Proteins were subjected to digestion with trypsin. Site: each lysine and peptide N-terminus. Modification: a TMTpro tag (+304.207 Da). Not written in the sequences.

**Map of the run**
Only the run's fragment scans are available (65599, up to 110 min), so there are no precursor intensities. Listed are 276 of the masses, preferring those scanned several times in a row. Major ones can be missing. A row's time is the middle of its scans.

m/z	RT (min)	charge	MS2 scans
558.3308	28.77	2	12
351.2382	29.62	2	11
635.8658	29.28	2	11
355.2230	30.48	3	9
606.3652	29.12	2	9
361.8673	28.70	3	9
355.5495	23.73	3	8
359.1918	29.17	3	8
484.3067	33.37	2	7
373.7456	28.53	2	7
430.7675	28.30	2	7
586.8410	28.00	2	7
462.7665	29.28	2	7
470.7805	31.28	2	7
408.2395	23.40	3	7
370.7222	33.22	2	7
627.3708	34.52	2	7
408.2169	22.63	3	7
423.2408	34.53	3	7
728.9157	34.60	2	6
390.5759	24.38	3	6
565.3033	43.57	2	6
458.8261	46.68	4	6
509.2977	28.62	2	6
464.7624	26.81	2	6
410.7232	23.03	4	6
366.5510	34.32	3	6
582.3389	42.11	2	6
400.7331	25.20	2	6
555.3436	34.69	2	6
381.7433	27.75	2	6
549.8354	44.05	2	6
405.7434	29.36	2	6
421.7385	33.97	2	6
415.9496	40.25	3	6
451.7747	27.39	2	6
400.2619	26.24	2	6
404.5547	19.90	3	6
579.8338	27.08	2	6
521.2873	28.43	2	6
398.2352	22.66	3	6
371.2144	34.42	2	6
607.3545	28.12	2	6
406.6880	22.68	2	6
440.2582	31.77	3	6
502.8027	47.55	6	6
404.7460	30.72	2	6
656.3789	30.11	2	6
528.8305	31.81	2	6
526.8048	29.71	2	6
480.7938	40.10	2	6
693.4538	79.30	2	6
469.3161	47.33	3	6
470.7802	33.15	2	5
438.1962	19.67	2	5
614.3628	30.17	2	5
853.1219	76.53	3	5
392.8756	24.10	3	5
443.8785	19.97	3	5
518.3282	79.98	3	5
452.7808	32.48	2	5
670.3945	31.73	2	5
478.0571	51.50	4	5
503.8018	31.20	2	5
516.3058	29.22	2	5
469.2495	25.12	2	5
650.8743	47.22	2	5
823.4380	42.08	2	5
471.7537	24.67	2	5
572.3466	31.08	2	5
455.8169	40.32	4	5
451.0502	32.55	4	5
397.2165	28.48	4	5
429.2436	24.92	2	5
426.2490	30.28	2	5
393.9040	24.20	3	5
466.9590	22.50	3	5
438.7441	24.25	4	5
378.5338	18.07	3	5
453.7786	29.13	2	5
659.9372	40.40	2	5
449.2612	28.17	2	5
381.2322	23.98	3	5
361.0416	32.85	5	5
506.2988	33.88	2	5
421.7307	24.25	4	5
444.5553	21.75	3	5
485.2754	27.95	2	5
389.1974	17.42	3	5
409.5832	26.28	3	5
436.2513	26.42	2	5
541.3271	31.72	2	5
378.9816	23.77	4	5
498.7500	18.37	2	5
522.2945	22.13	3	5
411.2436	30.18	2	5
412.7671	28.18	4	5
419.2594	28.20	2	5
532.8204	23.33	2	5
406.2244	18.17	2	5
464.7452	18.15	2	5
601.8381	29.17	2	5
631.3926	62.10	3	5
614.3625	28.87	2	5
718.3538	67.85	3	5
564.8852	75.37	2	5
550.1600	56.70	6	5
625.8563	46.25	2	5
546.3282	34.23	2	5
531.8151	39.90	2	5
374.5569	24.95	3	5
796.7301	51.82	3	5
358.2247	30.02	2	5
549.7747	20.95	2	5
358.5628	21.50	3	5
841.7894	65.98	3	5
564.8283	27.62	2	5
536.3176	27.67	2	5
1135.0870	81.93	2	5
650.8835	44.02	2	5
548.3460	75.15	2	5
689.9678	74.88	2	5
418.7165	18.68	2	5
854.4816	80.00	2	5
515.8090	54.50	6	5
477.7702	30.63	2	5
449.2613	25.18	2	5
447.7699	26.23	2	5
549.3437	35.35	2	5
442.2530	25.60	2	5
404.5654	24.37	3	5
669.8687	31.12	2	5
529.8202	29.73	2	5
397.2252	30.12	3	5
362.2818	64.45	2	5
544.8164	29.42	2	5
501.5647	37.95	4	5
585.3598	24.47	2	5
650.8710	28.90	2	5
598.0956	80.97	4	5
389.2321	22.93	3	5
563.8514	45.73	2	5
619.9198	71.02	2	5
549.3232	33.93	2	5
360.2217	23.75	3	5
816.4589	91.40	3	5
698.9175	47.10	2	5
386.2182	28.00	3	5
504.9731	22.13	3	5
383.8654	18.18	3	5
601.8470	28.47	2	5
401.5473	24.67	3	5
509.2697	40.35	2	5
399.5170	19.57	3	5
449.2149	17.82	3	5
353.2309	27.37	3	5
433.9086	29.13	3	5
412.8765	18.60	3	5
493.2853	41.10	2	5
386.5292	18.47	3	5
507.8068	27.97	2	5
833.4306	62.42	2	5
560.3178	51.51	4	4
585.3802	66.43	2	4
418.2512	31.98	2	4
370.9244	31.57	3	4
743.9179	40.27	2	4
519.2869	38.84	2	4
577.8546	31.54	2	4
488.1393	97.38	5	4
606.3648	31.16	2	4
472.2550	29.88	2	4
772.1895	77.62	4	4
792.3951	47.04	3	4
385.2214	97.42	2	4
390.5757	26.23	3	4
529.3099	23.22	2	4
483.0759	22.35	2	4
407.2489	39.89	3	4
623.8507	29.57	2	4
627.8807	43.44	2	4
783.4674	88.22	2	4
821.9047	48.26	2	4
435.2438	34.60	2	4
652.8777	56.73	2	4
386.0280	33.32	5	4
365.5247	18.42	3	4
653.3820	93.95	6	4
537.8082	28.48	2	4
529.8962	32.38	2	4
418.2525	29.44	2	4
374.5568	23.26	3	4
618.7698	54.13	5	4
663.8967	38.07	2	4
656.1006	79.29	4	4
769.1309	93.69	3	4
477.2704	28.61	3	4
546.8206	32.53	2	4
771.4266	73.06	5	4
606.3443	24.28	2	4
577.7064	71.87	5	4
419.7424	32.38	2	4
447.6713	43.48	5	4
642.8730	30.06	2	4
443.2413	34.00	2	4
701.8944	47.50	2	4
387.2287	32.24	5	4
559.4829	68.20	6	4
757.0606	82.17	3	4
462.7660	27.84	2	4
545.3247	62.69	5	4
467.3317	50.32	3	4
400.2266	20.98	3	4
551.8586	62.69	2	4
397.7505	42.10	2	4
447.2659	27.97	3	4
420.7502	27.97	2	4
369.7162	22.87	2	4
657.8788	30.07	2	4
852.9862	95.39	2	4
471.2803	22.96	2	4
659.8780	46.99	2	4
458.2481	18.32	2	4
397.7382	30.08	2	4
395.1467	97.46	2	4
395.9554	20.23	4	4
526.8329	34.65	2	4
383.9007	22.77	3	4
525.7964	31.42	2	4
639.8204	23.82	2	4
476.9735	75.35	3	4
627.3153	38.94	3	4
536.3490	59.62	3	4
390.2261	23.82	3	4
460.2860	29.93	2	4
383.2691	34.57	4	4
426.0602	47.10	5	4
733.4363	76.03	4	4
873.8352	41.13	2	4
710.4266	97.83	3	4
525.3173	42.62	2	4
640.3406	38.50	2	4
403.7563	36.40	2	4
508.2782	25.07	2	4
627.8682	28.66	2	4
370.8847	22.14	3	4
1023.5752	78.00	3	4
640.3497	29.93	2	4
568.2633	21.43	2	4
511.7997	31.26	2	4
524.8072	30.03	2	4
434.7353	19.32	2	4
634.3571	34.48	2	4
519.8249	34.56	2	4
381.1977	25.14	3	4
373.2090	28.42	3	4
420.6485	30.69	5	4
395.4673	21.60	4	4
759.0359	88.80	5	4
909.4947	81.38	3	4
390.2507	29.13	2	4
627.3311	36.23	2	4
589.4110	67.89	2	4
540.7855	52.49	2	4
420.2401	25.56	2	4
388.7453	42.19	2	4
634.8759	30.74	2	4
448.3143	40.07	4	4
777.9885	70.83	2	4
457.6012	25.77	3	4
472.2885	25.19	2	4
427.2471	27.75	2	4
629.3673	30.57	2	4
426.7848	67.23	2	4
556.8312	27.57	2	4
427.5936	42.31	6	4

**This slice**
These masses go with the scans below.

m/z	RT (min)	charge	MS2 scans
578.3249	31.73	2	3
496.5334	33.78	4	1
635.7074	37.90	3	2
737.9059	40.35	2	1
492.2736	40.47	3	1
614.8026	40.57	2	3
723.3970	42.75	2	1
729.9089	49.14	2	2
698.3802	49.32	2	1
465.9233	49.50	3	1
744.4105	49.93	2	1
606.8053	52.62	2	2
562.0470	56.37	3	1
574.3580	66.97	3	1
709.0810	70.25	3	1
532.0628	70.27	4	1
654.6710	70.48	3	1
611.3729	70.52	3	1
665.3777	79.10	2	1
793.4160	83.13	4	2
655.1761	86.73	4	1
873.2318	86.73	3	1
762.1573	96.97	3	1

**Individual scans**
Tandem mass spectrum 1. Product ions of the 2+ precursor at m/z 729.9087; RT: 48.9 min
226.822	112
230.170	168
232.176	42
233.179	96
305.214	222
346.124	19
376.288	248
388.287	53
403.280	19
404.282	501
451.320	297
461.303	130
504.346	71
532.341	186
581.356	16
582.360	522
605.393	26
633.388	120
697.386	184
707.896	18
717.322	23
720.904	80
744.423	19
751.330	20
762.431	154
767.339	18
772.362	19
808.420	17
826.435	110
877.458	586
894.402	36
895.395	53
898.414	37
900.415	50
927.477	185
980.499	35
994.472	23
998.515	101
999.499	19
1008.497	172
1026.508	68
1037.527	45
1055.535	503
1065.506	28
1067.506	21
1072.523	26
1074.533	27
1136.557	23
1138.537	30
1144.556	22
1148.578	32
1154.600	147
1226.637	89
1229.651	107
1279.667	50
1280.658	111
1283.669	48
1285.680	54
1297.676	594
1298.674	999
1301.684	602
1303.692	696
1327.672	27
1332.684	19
Assignments: 305.214 whole tag; 346.124 internal TED; 376.288 a1; 404.282 b1; 451.320 y1; 461.303 b2; 504.346 a3; 532.341 b3; 582.360 y2; 605.393 a4; 633.388 b4; 697.386 y3; 720.904 p-H2O^2+; 744.423 b5-H2O; 762.431 b5; 808.420 y4-H2O; 826.435 y4; 877.458 b6; 927.477 y5; 980.499 y6-H2O; 998.515 y6; 1008.497 b7; 1037.527 y7-H2O; 1055.535 y7
Putative IDs: {"VGATEDMK": "near certain"}

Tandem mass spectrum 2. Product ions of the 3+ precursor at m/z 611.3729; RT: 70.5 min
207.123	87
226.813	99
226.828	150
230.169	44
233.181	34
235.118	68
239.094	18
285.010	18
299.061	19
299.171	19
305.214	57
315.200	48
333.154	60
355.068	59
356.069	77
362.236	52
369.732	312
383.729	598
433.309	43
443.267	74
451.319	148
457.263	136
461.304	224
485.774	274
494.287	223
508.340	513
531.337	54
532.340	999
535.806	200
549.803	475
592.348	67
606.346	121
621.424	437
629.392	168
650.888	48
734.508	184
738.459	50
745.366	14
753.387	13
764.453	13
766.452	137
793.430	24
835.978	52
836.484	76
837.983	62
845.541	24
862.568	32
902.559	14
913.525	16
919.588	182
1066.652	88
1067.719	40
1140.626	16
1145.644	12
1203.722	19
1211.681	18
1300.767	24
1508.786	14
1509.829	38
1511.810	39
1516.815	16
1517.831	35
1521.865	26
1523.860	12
Assignments: 207.123 internal PH-CO; 235.118 internal PH; 299.171 internal GQL; 305.214 whole tag; 333.154 internal FGQ; 362.236 b1; 383.729 b5^2+; 433.309 a2; 451.319 y1; 457.263 b6^2+; 461.304 b2; 485.774 b7^2+; 508.340 y2; 532.340 b3; 549.803 b8^2+; 606.346 b9^2+; 621.424 y3; 629.392 b4; 650.888 y9^2+; 734.508 y4; 738.459 a5; 766.452 b5; 845.541 y5-NH3; 862.568 y5; 902.559 y6-NH3; 913.525 b6; 919.588 y6; 1066.652 y7; 1203.722 y8; 1211.681 b9; 1300.767 y9
Putative IDs: {"GVAPHFGQLLGK": "near certain"}

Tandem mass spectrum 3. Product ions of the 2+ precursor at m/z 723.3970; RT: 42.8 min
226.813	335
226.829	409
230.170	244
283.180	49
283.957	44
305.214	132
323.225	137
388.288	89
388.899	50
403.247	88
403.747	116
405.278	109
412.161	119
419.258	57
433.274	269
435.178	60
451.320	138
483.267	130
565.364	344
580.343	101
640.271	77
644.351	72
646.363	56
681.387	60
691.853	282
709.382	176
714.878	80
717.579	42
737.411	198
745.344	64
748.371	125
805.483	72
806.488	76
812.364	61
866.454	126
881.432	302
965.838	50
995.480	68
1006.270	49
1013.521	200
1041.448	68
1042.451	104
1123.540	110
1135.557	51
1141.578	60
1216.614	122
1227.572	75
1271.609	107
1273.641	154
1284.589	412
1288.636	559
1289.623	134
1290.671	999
Assignments: 305.214 whole tag; 405.278 a1; 433.274 b1; 451.320 y1; 565.364 y2; 580.343 b2; 681.387 a3; 709.382 b3; 714.878 p-NH3^2+; 737.411 y4; 866.454 y5; 881.432 b5; 995.480 b6; 1013.521 y6
Putative IDs: {"QFEGDNK": "near certain"}

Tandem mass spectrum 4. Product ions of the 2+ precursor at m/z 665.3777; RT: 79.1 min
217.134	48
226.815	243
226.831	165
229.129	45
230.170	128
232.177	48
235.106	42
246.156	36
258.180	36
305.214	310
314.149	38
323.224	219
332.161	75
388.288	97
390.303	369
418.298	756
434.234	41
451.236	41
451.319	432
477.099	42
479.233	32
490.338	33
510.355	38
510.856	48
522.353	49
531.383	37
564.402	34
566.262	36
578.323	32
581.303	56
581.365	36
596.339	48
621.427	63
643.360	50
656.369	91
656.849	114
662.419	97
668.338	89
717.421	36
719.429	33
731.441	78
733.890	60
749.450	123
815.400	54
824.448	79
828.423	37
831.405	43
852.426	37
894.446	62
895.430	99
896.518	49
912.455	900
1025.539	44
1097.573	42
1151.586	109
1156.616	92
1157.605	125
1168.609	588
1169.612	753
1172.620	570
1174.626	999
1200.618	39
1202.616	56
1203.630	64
Assignments: 229.129 y2-NH3; 246.156 y2; 305.214 whole tag; 314.149 internal PFS-H2O; 332.161 internal PFS; 390.303 a1; 418.298 b1; 434.234 y4; 566.262 internal PFSFS; 581.303 y5; 656.369 p-H2O^2+; 662.419 b3; 668.338 y6; 731.441 b4-H2O; 749.450 b4; 815.400 y7; 894.446 y8-H2O; 895.430 y8-NH3; 896.518 b5; 912.455 y8
Putative IDs: {"LPFSFSTAR": "near certain"}

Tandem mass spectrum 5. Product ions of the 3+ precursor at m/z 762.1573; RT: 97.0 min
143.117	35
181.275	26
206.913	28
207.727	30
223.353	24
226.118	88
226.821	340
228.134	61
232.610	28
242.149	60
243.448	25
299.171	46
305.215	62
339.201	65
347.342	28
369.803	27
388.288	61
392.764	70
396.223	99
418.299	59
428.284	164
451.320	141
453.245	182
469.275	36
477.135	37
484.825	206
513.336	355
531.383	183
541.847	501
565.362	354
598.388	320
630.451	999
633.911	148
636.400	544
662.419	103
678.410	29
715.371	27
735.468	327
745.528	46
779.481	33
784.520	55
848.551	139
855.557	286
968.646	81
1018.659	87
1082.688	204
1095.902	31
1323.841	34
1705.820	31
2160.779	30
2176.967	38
Assignments: 226.118 internal PGA; 228.134 internal LGG; 242.149 internal GAL; 299.171 internal GALG; 305.215 whole tag; 339.201 internal PGAL; 396.223 internal PGALG; 418.299 b1; 451.320 y1; 453.245 internal PGALGG; 531.383 b2; 565.362 y2; 630.451 b3; 636.400 y3; 735.468 y4; 779.481 y14^2+; 784.520 b5; 848.551 y5; 855.557 b6; 968.646 b7; 1018.659 y7; 1082.688 b9; 1323.841 b12
Putative IDs: {"LLVPGALGGLAGLLVANK": "near certain"}

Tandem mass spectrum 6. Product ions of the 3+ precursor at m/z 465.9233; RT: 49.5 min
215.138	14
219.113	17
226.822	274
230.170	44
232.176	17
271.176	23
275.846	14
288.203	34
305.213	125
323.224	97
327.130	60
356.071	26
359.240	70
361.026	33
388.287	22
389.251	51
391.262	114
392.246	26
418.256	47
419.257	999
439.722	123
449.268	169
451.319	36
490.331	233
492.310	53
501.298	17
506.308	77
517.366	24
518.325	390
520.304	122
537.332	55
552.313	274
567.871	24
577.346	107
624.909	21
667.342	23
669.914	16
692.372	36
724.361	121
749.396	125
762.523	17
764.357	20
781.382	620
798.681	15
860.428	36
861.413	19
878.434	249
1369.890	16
Assignments: 215.138 internal TI; 271.176 y2-NH3; 288.203 y2; 305.213 whole tag; 327.130 internal PGGD; 389.251 y3; 391.262 a1; 419.257 b1; 439.722 y8^2+; 490.331 a2; 501.298 b2-NH3; 518.325 b2; 552.313 y4; 667.342 y5; 724.361 y6; 764.357 y7-NH3; 781.382 y7; 860.428 y8-H2O; 861.413 y8-NH3; 878.434 y8
Putative IDs: {"NVPGGDYTIR": "near certain"}

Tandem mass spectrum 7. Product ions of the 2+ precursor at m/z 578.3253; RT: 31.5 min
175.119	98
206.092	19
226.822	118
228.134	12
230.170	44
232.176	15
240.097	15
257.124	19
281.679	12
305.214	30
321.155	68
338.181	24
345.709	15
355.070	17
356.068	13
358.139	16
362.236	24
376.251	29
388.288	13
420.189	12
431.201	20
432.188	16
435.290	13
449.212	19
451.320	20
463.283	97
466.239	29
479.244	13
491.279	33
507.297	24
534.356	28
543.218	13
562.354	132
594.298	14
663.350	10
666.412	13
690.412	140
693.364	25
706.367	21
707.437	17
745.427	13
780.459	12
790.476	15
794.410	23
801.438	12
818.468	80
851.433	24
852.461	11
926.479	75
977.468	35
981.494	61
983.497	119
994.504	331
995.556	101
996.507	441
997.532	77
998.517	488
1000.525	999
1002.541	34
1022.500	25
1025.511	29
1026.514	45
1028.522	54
Assignments: 175.119 y1; 305.214 whole tag; 321.155 y2-NH3; 338.181 y2; 362.236 b1; 435.290 a2; 449.212 y3-NH3; 463.283 b2; 466.239 y3; 534.356 a3; 562.354 b3; 594.298 y4; 690.412 b4; 693.364 y5; 790.476 a5; 794.410 y6; 801.438 b5-NH3; 818.468 b5
Putative IDs: {"GTVQQYR": "near certain"}

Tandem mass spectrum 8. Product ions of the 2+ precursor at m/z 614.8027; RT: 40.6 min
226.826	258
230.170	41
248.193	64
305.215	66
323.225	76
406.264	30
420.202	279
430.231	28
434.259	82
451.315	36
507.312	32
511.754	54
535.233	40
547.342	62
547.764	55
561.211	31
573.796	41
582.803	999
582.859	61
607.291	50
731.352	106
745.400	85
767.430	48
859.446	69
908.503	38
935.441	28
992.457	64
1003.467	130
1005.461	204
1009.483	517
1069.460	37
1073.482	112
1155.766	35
Assignments: 305.215 whole tag; 406.264 a1; 420.202 y3; 434.259 b1; 535.233 y4; 547.342 b2; 582.803 p-CH4SO^2+; 731.352 y6-CH4SO; 745.400 b4-CH4SO; 859.446 b5-CH4SO
Putative IDs: {"ELM[+15.9949]DNMR": "very likely"}

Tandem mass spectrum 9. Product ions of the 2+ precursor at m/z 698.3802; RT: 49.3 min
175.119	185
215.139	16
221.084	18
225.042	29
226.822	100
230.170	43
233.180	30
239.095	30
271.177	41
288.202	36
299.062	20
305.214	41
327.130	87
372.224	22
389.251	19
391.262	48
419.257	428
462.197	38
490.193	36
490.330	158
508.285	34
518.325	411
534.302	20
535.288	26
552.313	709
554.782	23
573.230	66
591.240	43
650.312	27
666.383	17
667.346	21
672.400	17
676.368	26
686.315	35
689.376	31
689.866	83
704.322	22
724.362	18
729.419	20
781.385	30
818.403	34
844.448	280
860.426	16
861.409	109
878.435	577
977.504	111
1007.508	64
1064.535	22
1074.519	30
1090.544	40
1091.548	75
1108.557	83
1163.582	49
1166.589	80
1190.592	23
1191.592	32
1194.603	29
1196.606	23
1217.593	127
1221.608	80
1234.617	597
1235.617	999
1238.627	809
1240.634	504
The same neutral mass as scan 6, at another charge and at about the same time. The peaks in common include that scan's b2, y2, y3, y4, y5, y6, y7 and y8.
Assignments: 175.119 y1; 215.139 internal TI; 271.177 y2-NH3; 288.202 y2; 305.214 whole tag; 327.130 internal PGGD; 372.224 y3-NH3; 389.251 y3; 391.262 a1; 419.257 b1; 490.193 internal PGGDY; 490.330 a2; 518.325 b2; 534.302 y4-H2O; 535.288 y4-NH3; 552.313 y4; 591.240 internal PGGDYT; 650.312 y5-NH3; 667.346 y5; 672.400 b4; 689.376 p-H2O^2+; 689.866 p-NH3^2+; 724.362 y6; 729.419 b5; 781.385 y7; 844.448 b6; 860.426 y8-H2O; 861.409 y8-NH3; 878.435 y8; 977.504 y9; 1007.508 b7; 1090.544 b8-H2O; 1108.557 b8
Putative IDs: {"NVPGGDYTIR": "near certain"}

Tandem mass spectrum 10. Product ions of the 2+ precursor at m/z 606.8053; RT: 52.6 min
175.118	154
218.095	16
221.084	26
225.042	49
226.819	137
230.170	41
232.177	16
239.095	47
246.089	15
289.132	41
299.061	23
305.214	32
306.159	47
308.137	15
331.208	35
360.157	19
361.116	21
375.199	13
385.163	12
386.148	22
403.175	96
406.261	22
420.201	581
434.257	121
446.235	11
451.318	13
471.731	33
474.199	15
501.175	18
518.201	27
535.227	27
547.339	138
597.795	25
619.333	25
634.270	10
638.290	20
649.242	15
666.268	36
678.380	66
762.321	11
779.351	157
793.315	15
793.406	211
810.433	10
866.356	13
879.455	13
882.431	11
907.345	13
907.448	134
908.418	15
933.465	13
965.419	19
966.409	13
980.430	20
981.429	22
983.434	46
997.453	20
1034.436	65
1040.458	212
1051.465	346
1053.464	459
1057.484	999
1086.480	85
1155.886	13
Compared with scan 8, the neutral mass is about 15.99 Da lighter. The peaks in common include that scan's b1, b2, y3 and y4.
Assignments: 175.118 y1; 289.132 y2-NH3; 305.214 whole tag; 306.159 y2; 360.157 internal LMD; 361.116 internal MDN; 403.175 y3-NH3; 406.261 a1; 420.201 y3; 434.257 b1; 474.199 internal LMDN; 518.201 y4-NH3; 535.227 y4; 547.339 b2; 597.795 p-H2O^2+; 649.242 y5-NH3; 666.268 y5; 678.380 b3; 762.321 y6-NH3; 779.351 y6; 793.406 b4; 879.455 a5; 907.448 b5
Putative IDs: {"ELMDNMR": "near certain"}

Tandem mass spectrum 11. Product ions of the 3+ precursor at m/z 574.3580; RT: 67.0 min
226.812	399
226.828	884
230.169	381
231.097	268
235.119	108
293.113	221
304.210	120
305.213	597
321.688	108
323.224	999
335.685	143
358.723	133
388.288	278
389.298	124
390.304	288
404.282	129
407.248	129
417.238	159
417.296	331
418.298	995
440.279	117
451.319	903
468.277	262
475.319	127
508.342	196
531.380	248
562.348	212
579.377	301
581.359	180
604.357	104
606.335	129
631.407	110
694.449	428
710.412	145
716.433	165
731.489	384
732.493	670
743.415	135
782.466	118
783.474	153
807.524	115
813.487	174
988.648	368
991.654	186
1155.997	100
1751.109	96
Assignments: 305.213 whole tag; 358.723 y3^2+; 407.248 y4^2+; 440.279 a1; 451.319 y1; 468.277 b1; 562.348 y2-NH3; 579.377 y2; 581.359 b2; 694.449 b3; 716.433 y3; 807.524 b4; 813.487 y4
Putative IDs: {"YLLLTPHQK": "near certain"}

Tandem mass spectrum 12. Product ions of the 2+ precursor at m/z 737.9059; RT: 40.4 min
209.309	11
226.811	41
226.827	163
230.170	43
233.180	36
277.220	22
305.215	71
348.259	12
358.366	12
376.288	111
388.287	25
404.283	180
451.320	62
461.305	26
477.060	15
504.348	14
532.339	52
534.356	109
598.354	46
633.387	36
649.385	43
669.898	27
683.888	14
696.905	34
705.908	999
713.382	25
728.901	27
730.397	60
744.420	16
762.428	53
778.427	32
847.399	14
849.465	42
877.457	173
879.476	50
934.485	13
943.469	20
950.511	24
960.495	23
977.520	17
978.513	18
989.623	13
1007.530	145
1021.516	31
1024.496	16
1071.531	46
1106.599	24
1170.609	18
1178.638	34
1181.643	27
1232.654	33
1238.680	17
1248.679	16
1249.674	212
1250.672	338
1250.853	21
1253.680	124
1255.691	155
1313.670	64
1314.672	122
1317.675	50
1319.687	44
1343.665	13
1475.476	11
Compared with scan 1, this peptide measures about 15.99 Da heavier. Shared peaks include that scan's b1, b2, b3, b4, b5, b6 and y1. Shifted by that mass: that scan's b7 to 1024.496, y2 to 598.354, y3 to 713.382, y5 to 943.469, y7 to 1071.531.
Assignments: 305.215 whole tag; 376.288 a1; 404.283 b1; 451.320 y1; 461.305 b2; 504.348 a3; 532.339 b3; 534.356 y2-CH4SO; 598.354 y2; 633.387 b4; 649.385 y3-CH4SO; 705.908 p-CH4SO^2+; 713.382 y3; 728.901 p-H2O^2+; 744.420 b5-H2O; 762.428 b5; 778.427 y4-CH4SO; 849.465 a6; 877.457 b6; 879.476 y5-CH4SO; 943.469 y5; 950.511 y6-CH4SO; 960.495 b7-CH4SO; 1007.530 y7-CH4SO; 1024.496 b7; 1071.531 y7
Putative IDs: {"VGATEDM[+15.9949]K": "near certain"}

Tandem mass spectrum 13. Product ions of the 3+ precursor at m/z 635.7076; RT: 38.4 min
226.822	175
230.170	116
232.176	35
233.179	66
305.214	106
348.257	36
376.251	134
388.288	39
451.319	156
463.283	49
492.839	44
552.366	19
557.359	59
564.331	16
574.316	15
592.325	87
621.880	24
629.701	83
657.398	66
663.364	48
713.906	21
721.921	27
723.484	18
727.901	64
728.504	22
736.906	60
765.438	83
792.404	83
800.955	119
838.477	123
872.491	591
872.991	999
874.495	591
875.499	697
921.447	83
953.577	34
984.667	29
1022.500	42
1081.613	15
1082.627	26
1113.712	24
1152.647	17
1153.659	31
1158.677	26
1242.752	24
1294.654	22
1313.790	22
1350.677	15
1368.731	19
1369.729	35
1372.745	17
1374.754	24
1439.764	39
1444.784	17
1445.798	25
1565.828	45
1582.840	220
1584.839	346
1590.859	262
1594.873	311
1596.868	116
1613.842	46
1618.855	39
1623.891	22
Assignments: 305.214 whole tag; 348.257 a1; 376.251 b1; 451.319 y1; 463.283 b2; 492.839 y3^2+; 557.359 y4^2+; 564.331 a3; 574.316 b3-H2O; 592.325 b3; 621.880 y5^2+; 629.701 p-H2O^3+; 657.398 y6^2+; 663.364 b4; 721.921 y7^2+; 727.901 b8^2+; 765.438 y8^2+; 792.404 b5; 921.447 b6; 984.667 y3; 1022.500 b7; 1113.712 y4; 1242.752 y5; 1313.790 y6
Putative IDs: {"ASEAEETKK": "near certain"}

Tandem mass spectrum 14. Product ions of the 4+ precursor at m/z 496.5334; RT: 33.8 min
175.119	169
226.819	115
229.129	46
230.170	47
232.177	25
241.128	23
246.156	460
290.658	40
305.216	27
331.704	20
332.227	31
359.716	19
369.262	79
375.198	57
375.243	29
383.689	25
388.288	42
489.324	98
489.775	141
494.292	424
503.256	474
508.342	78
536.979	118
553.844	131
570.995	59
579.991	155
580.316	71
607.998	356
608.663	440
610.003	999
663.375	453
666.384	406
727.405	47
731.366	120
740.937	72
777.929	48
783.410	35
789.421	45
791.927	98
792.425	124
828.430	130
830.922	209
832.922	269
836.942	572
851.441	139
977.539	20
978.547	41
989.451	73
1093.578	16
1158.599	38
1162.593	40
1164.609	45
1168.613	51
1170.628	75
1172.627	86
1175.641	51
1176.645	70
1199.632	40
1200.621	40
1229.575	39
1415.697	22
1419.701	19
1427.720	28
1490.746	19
Assignments: 175.119 y1; 229.129 y2-NH3; 246.156 y2; 305.216 whole tag; 332.227 b3^3+; 369.262 b1^2+; 375.198 y3; 375.243 b4^3+; 489.324 b3-NH3^2+; 494.292 b7^3+; 503.256 y4; 536.979 b8^3+; 553.844 b4-NH3^2+; 579.991 b9^3+; 731.366 y6; 740.937 b7^2+; 989.451 y8; 1229.575 y10-NH3
Putative IDs: {"KTREELDQEAR": "near certain"}

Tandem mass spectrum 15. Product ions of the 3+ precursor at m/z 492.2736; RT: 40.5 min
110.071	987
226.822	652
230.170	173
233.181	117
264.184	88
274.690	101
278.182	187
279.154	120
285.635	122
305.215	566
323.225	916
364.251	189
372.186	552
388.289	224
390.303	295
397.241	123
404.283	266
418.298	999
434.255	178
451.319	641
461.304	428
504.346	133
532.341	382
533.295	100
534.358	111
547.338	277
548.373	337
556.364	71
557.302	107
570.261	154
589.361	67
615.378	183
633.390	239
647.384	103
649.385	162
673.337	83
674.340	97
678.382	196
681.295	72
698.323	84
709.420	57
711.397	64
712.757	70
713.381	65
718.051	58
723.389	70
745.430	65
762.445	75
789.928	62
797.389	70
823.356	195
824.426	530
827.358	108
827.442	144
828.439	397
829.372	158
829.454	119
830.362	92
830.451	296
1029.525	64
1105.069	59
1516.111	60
The same neutral mass as scan 12, in a different charge state and at about the same time. Shared peaks include scan 12's b1, b2, b3, b4, y1 and y3.
Assignments: 305.215 whole tag; 404.283 b1; 451.319 y1; 461.304 b2; 504.346 a3; 532.341 b3; 534.358 y2-CH4SO; 615.378 b4-H2O; 633.390 b4; 649.385 y3-CH4SO; 713.381 y3
Putative IDs: {"VGATEDM[+15.9949]K": "near certain"}

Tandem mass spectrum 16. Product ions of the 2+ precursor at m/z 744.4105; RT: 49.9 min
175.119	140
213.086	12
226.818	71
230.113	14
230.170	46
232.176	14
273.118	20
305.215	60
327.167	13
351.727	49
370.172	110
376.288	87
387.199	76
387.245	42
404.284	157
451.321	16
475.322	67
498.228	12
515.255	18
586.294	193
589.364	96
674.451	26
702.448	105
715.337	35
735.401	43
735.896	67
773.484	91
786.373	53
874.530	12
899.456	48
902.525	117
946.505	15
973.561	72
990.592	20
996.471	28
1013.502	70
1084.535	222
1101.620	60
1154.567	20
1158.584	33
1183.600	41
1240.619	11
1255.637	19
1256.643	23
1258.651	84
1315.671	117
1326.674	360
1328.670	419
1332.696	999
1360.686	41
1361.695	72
Assignments: 175.119 y1; 213.086 internal PD; 273.118 y2-NH3; 305.215 whole tag; 370.172 y3-NH3; 376.288 a1; 387.199 y3; 404.284 b1; 475.322 b2; 498.228 y4-NH3; 515.255 y4; 586.294 y5; 589.364 b3; 674.451 a4; 702.448 b4; 715.337 y6; 735.401 p-H2O^2+; 735.896 p-NH3^2+; 773.484 b5; 786.373 y7; 874.530 a6; 899.456 y8; 902.525 b6; 973.561 b7; 996.471 y9-NH3; 1013.502 y9; 1084.535 y10; 1101.620 b8
Putative IDs: {"VANLAEAQPDR": "near certain"}

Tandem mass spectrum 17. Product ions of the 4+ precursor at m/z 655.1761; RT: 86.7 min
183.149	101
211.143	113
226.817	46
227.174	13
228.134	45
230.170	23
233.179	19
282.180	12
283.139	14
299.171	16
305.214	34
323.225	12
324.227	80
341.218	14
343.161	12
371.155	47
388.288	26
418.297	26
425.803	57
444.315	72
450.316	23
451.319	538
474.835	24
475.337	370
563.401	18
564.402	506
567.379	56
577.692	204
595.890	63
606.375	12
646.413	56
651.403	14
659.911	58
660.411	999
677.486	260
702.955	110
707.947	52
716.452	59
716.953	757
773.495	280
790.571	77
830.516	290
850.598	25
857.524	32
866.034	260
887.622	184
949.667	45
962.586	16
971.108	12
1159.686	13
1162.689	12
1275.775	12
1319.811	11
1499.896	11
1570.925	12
Assignments: 183.149 internal PL-CO; 211.143 internal PL; 227.174 internal II; 228.134 internal IN; 282.180 internal APL; 283.139 internal NAP; 299.171 internal INA; 305.214 whole tag; 324.227 internal PLL; 341.218 internal IIN; 371.155 internal PSGE; 418.297 b1; 425.803 b2^2+; 444.315 y5^2+; 451.319 y1; 475.337 b3^2+; 564.402 y2; 567.379 b5^2+; 595.890 b6^2+; 651.403 b7-H2O^2+; 660.411 b7^2+; 677.486 y3; 707.947 b8-H2O^2+; 716.953 b8^2+; 773.495 b9^2+; 790.571 y4; 830.516 b10^2+; 850.598 b2; 857.524 b11-NH3^2+; 866.034 b11^2+; 887.622 y5; 949.667 b3; 962.586 b13-NH3^2+; 971.108 b13^2+; 1319.811 b7
Putative IDs: {"LKVPSGEIINAPLLLK": "near certain"}

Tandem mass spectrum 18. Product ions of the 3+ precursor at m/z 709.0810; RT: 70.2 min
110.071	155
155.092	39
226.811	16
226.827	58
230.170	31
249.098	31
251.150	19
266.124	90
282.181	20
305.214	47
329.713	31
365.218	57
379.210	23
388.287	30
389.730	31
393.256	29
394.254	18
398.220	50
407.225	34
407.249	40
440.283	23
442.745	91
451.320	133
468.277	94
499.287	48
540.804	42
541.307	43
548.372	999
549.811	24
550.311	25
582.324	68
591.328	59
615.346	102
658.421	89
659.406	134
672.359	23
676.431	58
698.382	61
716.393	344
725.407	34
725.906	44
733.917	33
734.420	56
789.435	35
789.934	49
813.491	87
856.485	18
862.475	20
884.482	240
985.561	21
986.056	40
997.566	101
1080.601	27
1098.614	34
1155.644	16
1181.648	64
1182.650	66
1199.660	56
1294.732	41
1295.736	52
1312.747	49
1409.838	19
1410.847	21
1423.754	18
Assignments: 110.071 imm H; 251.150 internal IH; 266.124 internal HQ; 282.181 internal PAL; 305.214 whole tag; 379.210 internal IHQ; 407.249 y4^2+; 440.283 a1; 451.320 y1; 468.277 b1; 548.372 y2; 615.346 b2; 658.421 y3-H2O; 659.406 y3-NH3; 676.431 y3; 698.382 b3-H2O; 716.393 b3; 725.407 b10^2+; 725.906 b10^2+ 13C; 789.435 b11^2+; 789.934 b11^2+ 13C; 813.491 y4; 856.485 a5; 884.482 b5; 997.566 b6; 1080.601 b7-H2O; 1098.614 b7; 1181.648 b8-H2O; 1182.650 b8-H2O 13C; 1199.660 b8; 1294.732 b9-H2O; 1295.736 b9-H2O 13C; 1312.747 b9; 1409.838 y10; 1410.847 y10 13C
Putative IDs: {"YFTPALTTIHQPK": "near certain"}

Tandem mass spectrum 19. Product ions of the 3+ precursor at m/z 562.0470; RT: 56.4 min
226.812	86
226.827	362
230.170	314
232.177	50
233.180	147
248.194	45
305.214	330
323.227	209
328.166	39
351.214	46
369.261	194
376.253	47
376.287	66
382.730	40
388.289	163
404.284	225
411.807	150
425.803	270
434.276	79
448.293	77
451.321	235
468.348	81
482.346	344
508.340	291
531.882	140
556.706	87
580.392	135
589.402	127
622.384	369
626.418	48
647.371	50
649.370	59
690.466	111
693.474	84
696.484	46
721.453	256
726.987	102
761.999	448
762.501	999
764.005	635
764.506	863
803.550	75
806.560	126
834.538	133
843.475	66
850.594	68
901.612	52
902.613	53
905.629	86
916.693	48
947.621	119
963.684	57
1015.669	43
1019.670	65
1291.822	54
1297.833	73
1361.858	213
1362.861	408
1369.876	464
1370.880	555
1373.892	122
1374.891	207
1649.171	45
Assignments: 305.214 whole tag; 369.261 b1^2+; 425.803 b2^2+; 451.321 y1; 482.346 b3^2+; 508.340 y2; 531.882 b4^2+; 580.392 b5-NH3^2+; 622.384 y3; 721.453 y4; 834.538 y5; 850.594 b2; 947.621 y6; 963.684 b3
Putative IDs: {"KLLVNGK": "near certain"}

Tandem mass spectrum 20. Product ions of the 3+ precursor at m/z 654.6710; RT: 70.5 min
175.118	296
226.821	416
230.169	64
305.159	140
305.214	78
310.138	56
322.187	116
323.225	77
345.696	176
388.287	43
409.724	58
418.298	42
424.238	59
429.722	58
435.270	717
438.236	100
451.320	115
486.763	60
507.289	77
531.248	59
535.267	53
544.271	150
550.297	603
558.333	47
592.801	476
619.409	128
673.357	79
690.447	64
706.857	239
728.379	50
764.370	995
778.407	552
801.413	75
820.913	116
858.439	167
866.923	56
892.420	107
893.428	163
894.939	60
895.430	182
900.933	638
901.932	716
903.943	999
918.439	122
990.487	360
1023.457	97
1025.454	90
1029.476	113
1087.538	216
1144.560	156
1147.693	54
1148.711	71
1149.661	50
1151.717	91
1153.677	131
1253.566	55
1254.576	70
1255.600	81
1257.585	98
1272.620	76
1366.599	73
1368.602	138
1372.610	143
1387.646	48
Assignments: 175.118 y1; 305.159 y2-NH3; 305.214 whole tag; 310.138 internal PPD; 322.187 y2; 345.696 b4^2+; 409.724 b5^2+; 429.722 b6-NH3^2+; 435.270 y3; 438.236 b6^2+; 486.763 b7^2+; 535.267 y9-H2O^2+; 544.271 y9^2+; 550.297 y4; 558.333 b3-NH3; 592.801 b9^2+; 673.357 b4-NH3; 706.857 b11^2+; 764.370 b12^2+; 778.407 y6; 801.413 b5-NH3; 820.913 b13^2+; 858.439 b6-NH3; 893.428 y7; 990.487 y8; 1087.538 y9; 1144.560 y10; 1255.600 y11-NH3; 1272.620 y11; 1387.646 y12
Putative IDs: {"GGRDQGPPDLDDIFR": "near certain"}

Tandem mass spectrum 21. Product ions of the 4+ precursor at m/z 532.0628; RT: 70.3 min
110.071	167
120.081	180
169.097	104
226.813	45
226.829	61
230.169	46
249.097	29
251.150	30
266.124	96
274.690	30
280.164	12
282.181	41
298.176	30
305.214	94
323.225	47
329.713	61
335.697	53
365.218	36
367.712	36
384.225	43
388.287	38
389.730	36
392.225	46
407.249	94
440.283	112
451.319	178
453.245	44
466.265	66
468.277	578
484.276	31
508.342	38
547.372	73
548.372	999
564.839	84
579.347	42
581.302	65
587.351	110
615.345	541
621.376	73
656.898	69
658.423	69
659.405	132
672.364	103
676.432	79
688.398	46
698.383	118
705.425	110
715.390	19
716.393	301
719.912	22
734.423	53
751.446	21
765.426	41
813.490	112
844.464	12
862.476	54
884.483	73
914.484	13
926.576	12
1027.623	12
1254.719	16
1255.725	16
The same neutral mass as scan 18, in a different charge state and at about the same time. The peaks in common include scan 18's b2, b3, b5, y1, y2, y3, y4 and y4^2+.
Assignments: 110.071 imm H; 120.081 imm F; 169.097 internal PA; 251.150 internal IH; 266.124 internal HQ; 274.690 y2^2+; 282.181 internal PAL; 305.214 whole tag; 407.249 y4^2+; 440.283 a1; 451.319 y1; 453.245 internal TTIH; 468.277 b1; 484.276 internal PALTT; 548.372 y2; 564.839 y7^2+; 587.351 a2; 615.345 b2; 621.376 y8^2+; 656.898 y9^2+; 658.423 y3-H2O; 659.405 y3-NH3; 676.432 y3; 688.398 a3; 698.383 b3-H2O; 705.425 y10^2+; 716.393 b3; 813.490 y4; 884.483 b5; 926.576 y5; 1027.623 y6
Putative IDs: {"YFTPALTTIHQPK": "near certain"}

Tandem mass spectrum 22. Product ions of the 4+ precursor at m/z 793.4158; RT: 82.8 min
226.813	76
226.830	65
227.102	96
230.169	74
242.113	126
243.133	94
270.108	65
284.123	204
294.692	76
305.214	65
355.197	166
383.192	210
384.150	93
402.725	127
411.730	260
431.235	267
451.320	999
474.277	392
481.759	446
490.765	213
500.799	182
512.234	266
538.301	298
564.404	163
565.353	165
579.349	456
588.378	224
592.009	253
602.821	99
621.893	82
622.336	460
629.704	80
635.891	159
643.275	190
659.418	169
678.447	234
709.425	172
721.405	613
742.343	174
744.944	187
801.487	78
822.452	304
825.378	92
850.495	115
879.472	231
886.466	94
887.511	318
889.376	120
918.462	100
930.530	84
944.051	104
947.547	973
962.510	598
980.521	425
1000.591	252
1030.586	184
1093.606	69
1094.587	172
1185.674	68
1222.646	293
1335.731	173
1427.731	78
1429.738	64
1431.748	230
Assignments: 227.102 internal PE; 243.133 internal IE; 270.108 internal PGD; 284.123 internal PEG; 305.214 whole tag; 383.192 internal PEGV; 384.150 internal PGDN; 451.320 y1; 474.277 y6^2+; 512.234 internal PEGVE; 564.404 y2; 622.336 b3; 643.275 internal PEGVEM; 678.447 y3; 721.405 b4; 822.452 b5; 850.495 y5; 879.472 b6; 886.466 y14-CH4SO^2+; 918.462 y14^2+; 930.530 y6-NH3; 947.547 y6; 962.510 b7-H2O; 980.521 b7; 1030.586 y7-CH4SO; 1093.606 b8; 1094.587 y7; 1222.646 b9; 1335.731 b10
Putative IDs: {"TTDVTGTIELPEGVEMVM[+15.9949]PGDNIK": "very likely", "TTDVTGTIELPEGVEM[+15.9949]VMPGDNIK": "long shot"}
The peaks do not settle the modification site.

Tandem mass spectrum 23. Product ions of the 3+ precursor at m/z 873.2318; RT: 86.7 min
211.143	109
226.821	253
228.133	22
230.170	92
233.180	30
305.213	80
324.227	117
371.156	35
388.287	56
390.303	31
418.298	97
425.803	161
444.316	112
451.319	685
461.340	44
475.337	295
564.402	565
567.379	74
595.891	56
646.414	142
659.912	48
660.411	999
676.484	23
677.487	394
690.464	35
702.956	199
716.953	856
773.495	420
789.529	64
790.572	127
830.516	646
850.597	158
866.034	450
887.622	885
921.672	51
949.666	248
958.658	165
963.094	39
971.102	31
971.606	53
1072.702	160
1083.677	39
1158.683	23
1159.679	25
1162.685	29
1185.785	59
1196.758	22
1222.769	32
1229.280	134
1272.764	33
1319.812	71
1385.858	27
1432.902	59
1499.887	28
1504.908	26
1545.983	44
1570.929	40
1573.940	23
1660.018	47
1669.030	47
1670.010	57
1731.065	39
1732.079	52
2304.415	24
The same neutral mass as scan 17, in a different charge state and at about the same time. The peaks in common include that scan's b11^2+, b13^2+, y1, y2, y3, y4, y5 and y5^2+.
Assignments: 211.143 internal PL; 228.133 internal IN; 305.213 whole tag; 324.227 internal PLL; 371.156 internal PSGE; 390.303 a1; 418.298 b1; 425.803 b2^2+; 444.316 y5^2+; 451.319 y1; 475.337 b3^2+; 564.402 y2; 567.379 b5^2+; 595.891 b6^2+; 660.411 b7^2+; 677.487 y3; 716.953 b8^2+; 773.495 b9^2+; 790.572 y4; 830.516 b10^2+; 850.597 b2; 866.034 b11^2+; 887.622 y5; 921.672 a3; 949.666 b3; 958.658 y6; 971.102 b13^2+; 971.606 b13^2+ 13C; 1072.702 y7; 1185.785 y8; 1319.812 b7; 1432.902 b8; 1545.983 b9; 1660.018 b10; 1669.030 y13; 1731.065 b11; 1732.079 b11 13C
Putative IDs: {"LKVPSGEIINAPLLLK": "near certain"}

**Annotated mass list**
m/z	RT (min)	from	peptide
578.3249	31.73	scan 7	GTVQQYR
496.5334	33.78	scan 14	KTREELDQEAR
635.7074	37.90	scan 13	ASEAEETKK
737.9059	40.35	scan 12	VGATEDM[+15.9949]K
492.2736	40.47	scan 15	VGATEDM[+15.9949]K
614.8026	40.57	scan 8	ELM[+15.9949]DNMR
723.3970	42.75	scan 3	QFEGDNK
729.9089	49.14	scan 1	VGATEDMK
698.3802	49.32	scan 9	NVPGGDYTIR
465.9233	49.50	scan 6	NVPGGDYTIR
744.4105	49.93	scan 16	VANLAEAQPDR
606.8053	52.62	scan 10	ELMDNMR
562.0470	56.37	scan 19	KLLVNGK
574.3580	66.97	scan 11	YLLLTPHQK
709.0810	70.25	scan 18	YFTPALTTIHQPK
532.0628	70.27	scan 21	YFTPALTTIHQPK
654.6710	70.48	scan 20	GGRDQGPPDLDDIFR
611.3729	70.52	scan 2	GVAPHFGQLLGK
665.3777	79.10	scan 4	LPFSFSTAR
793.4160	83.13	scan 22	TTDVTGTIELPEGVEMVM[+15.9949]PGDNIK (site uncertain)
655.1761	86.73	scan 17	LKVPSGEIINAPLLLK
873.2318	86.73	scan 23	LKVPSGEIINAPLLLK
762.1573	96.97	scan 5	LLVPGALGGLAGLLVANK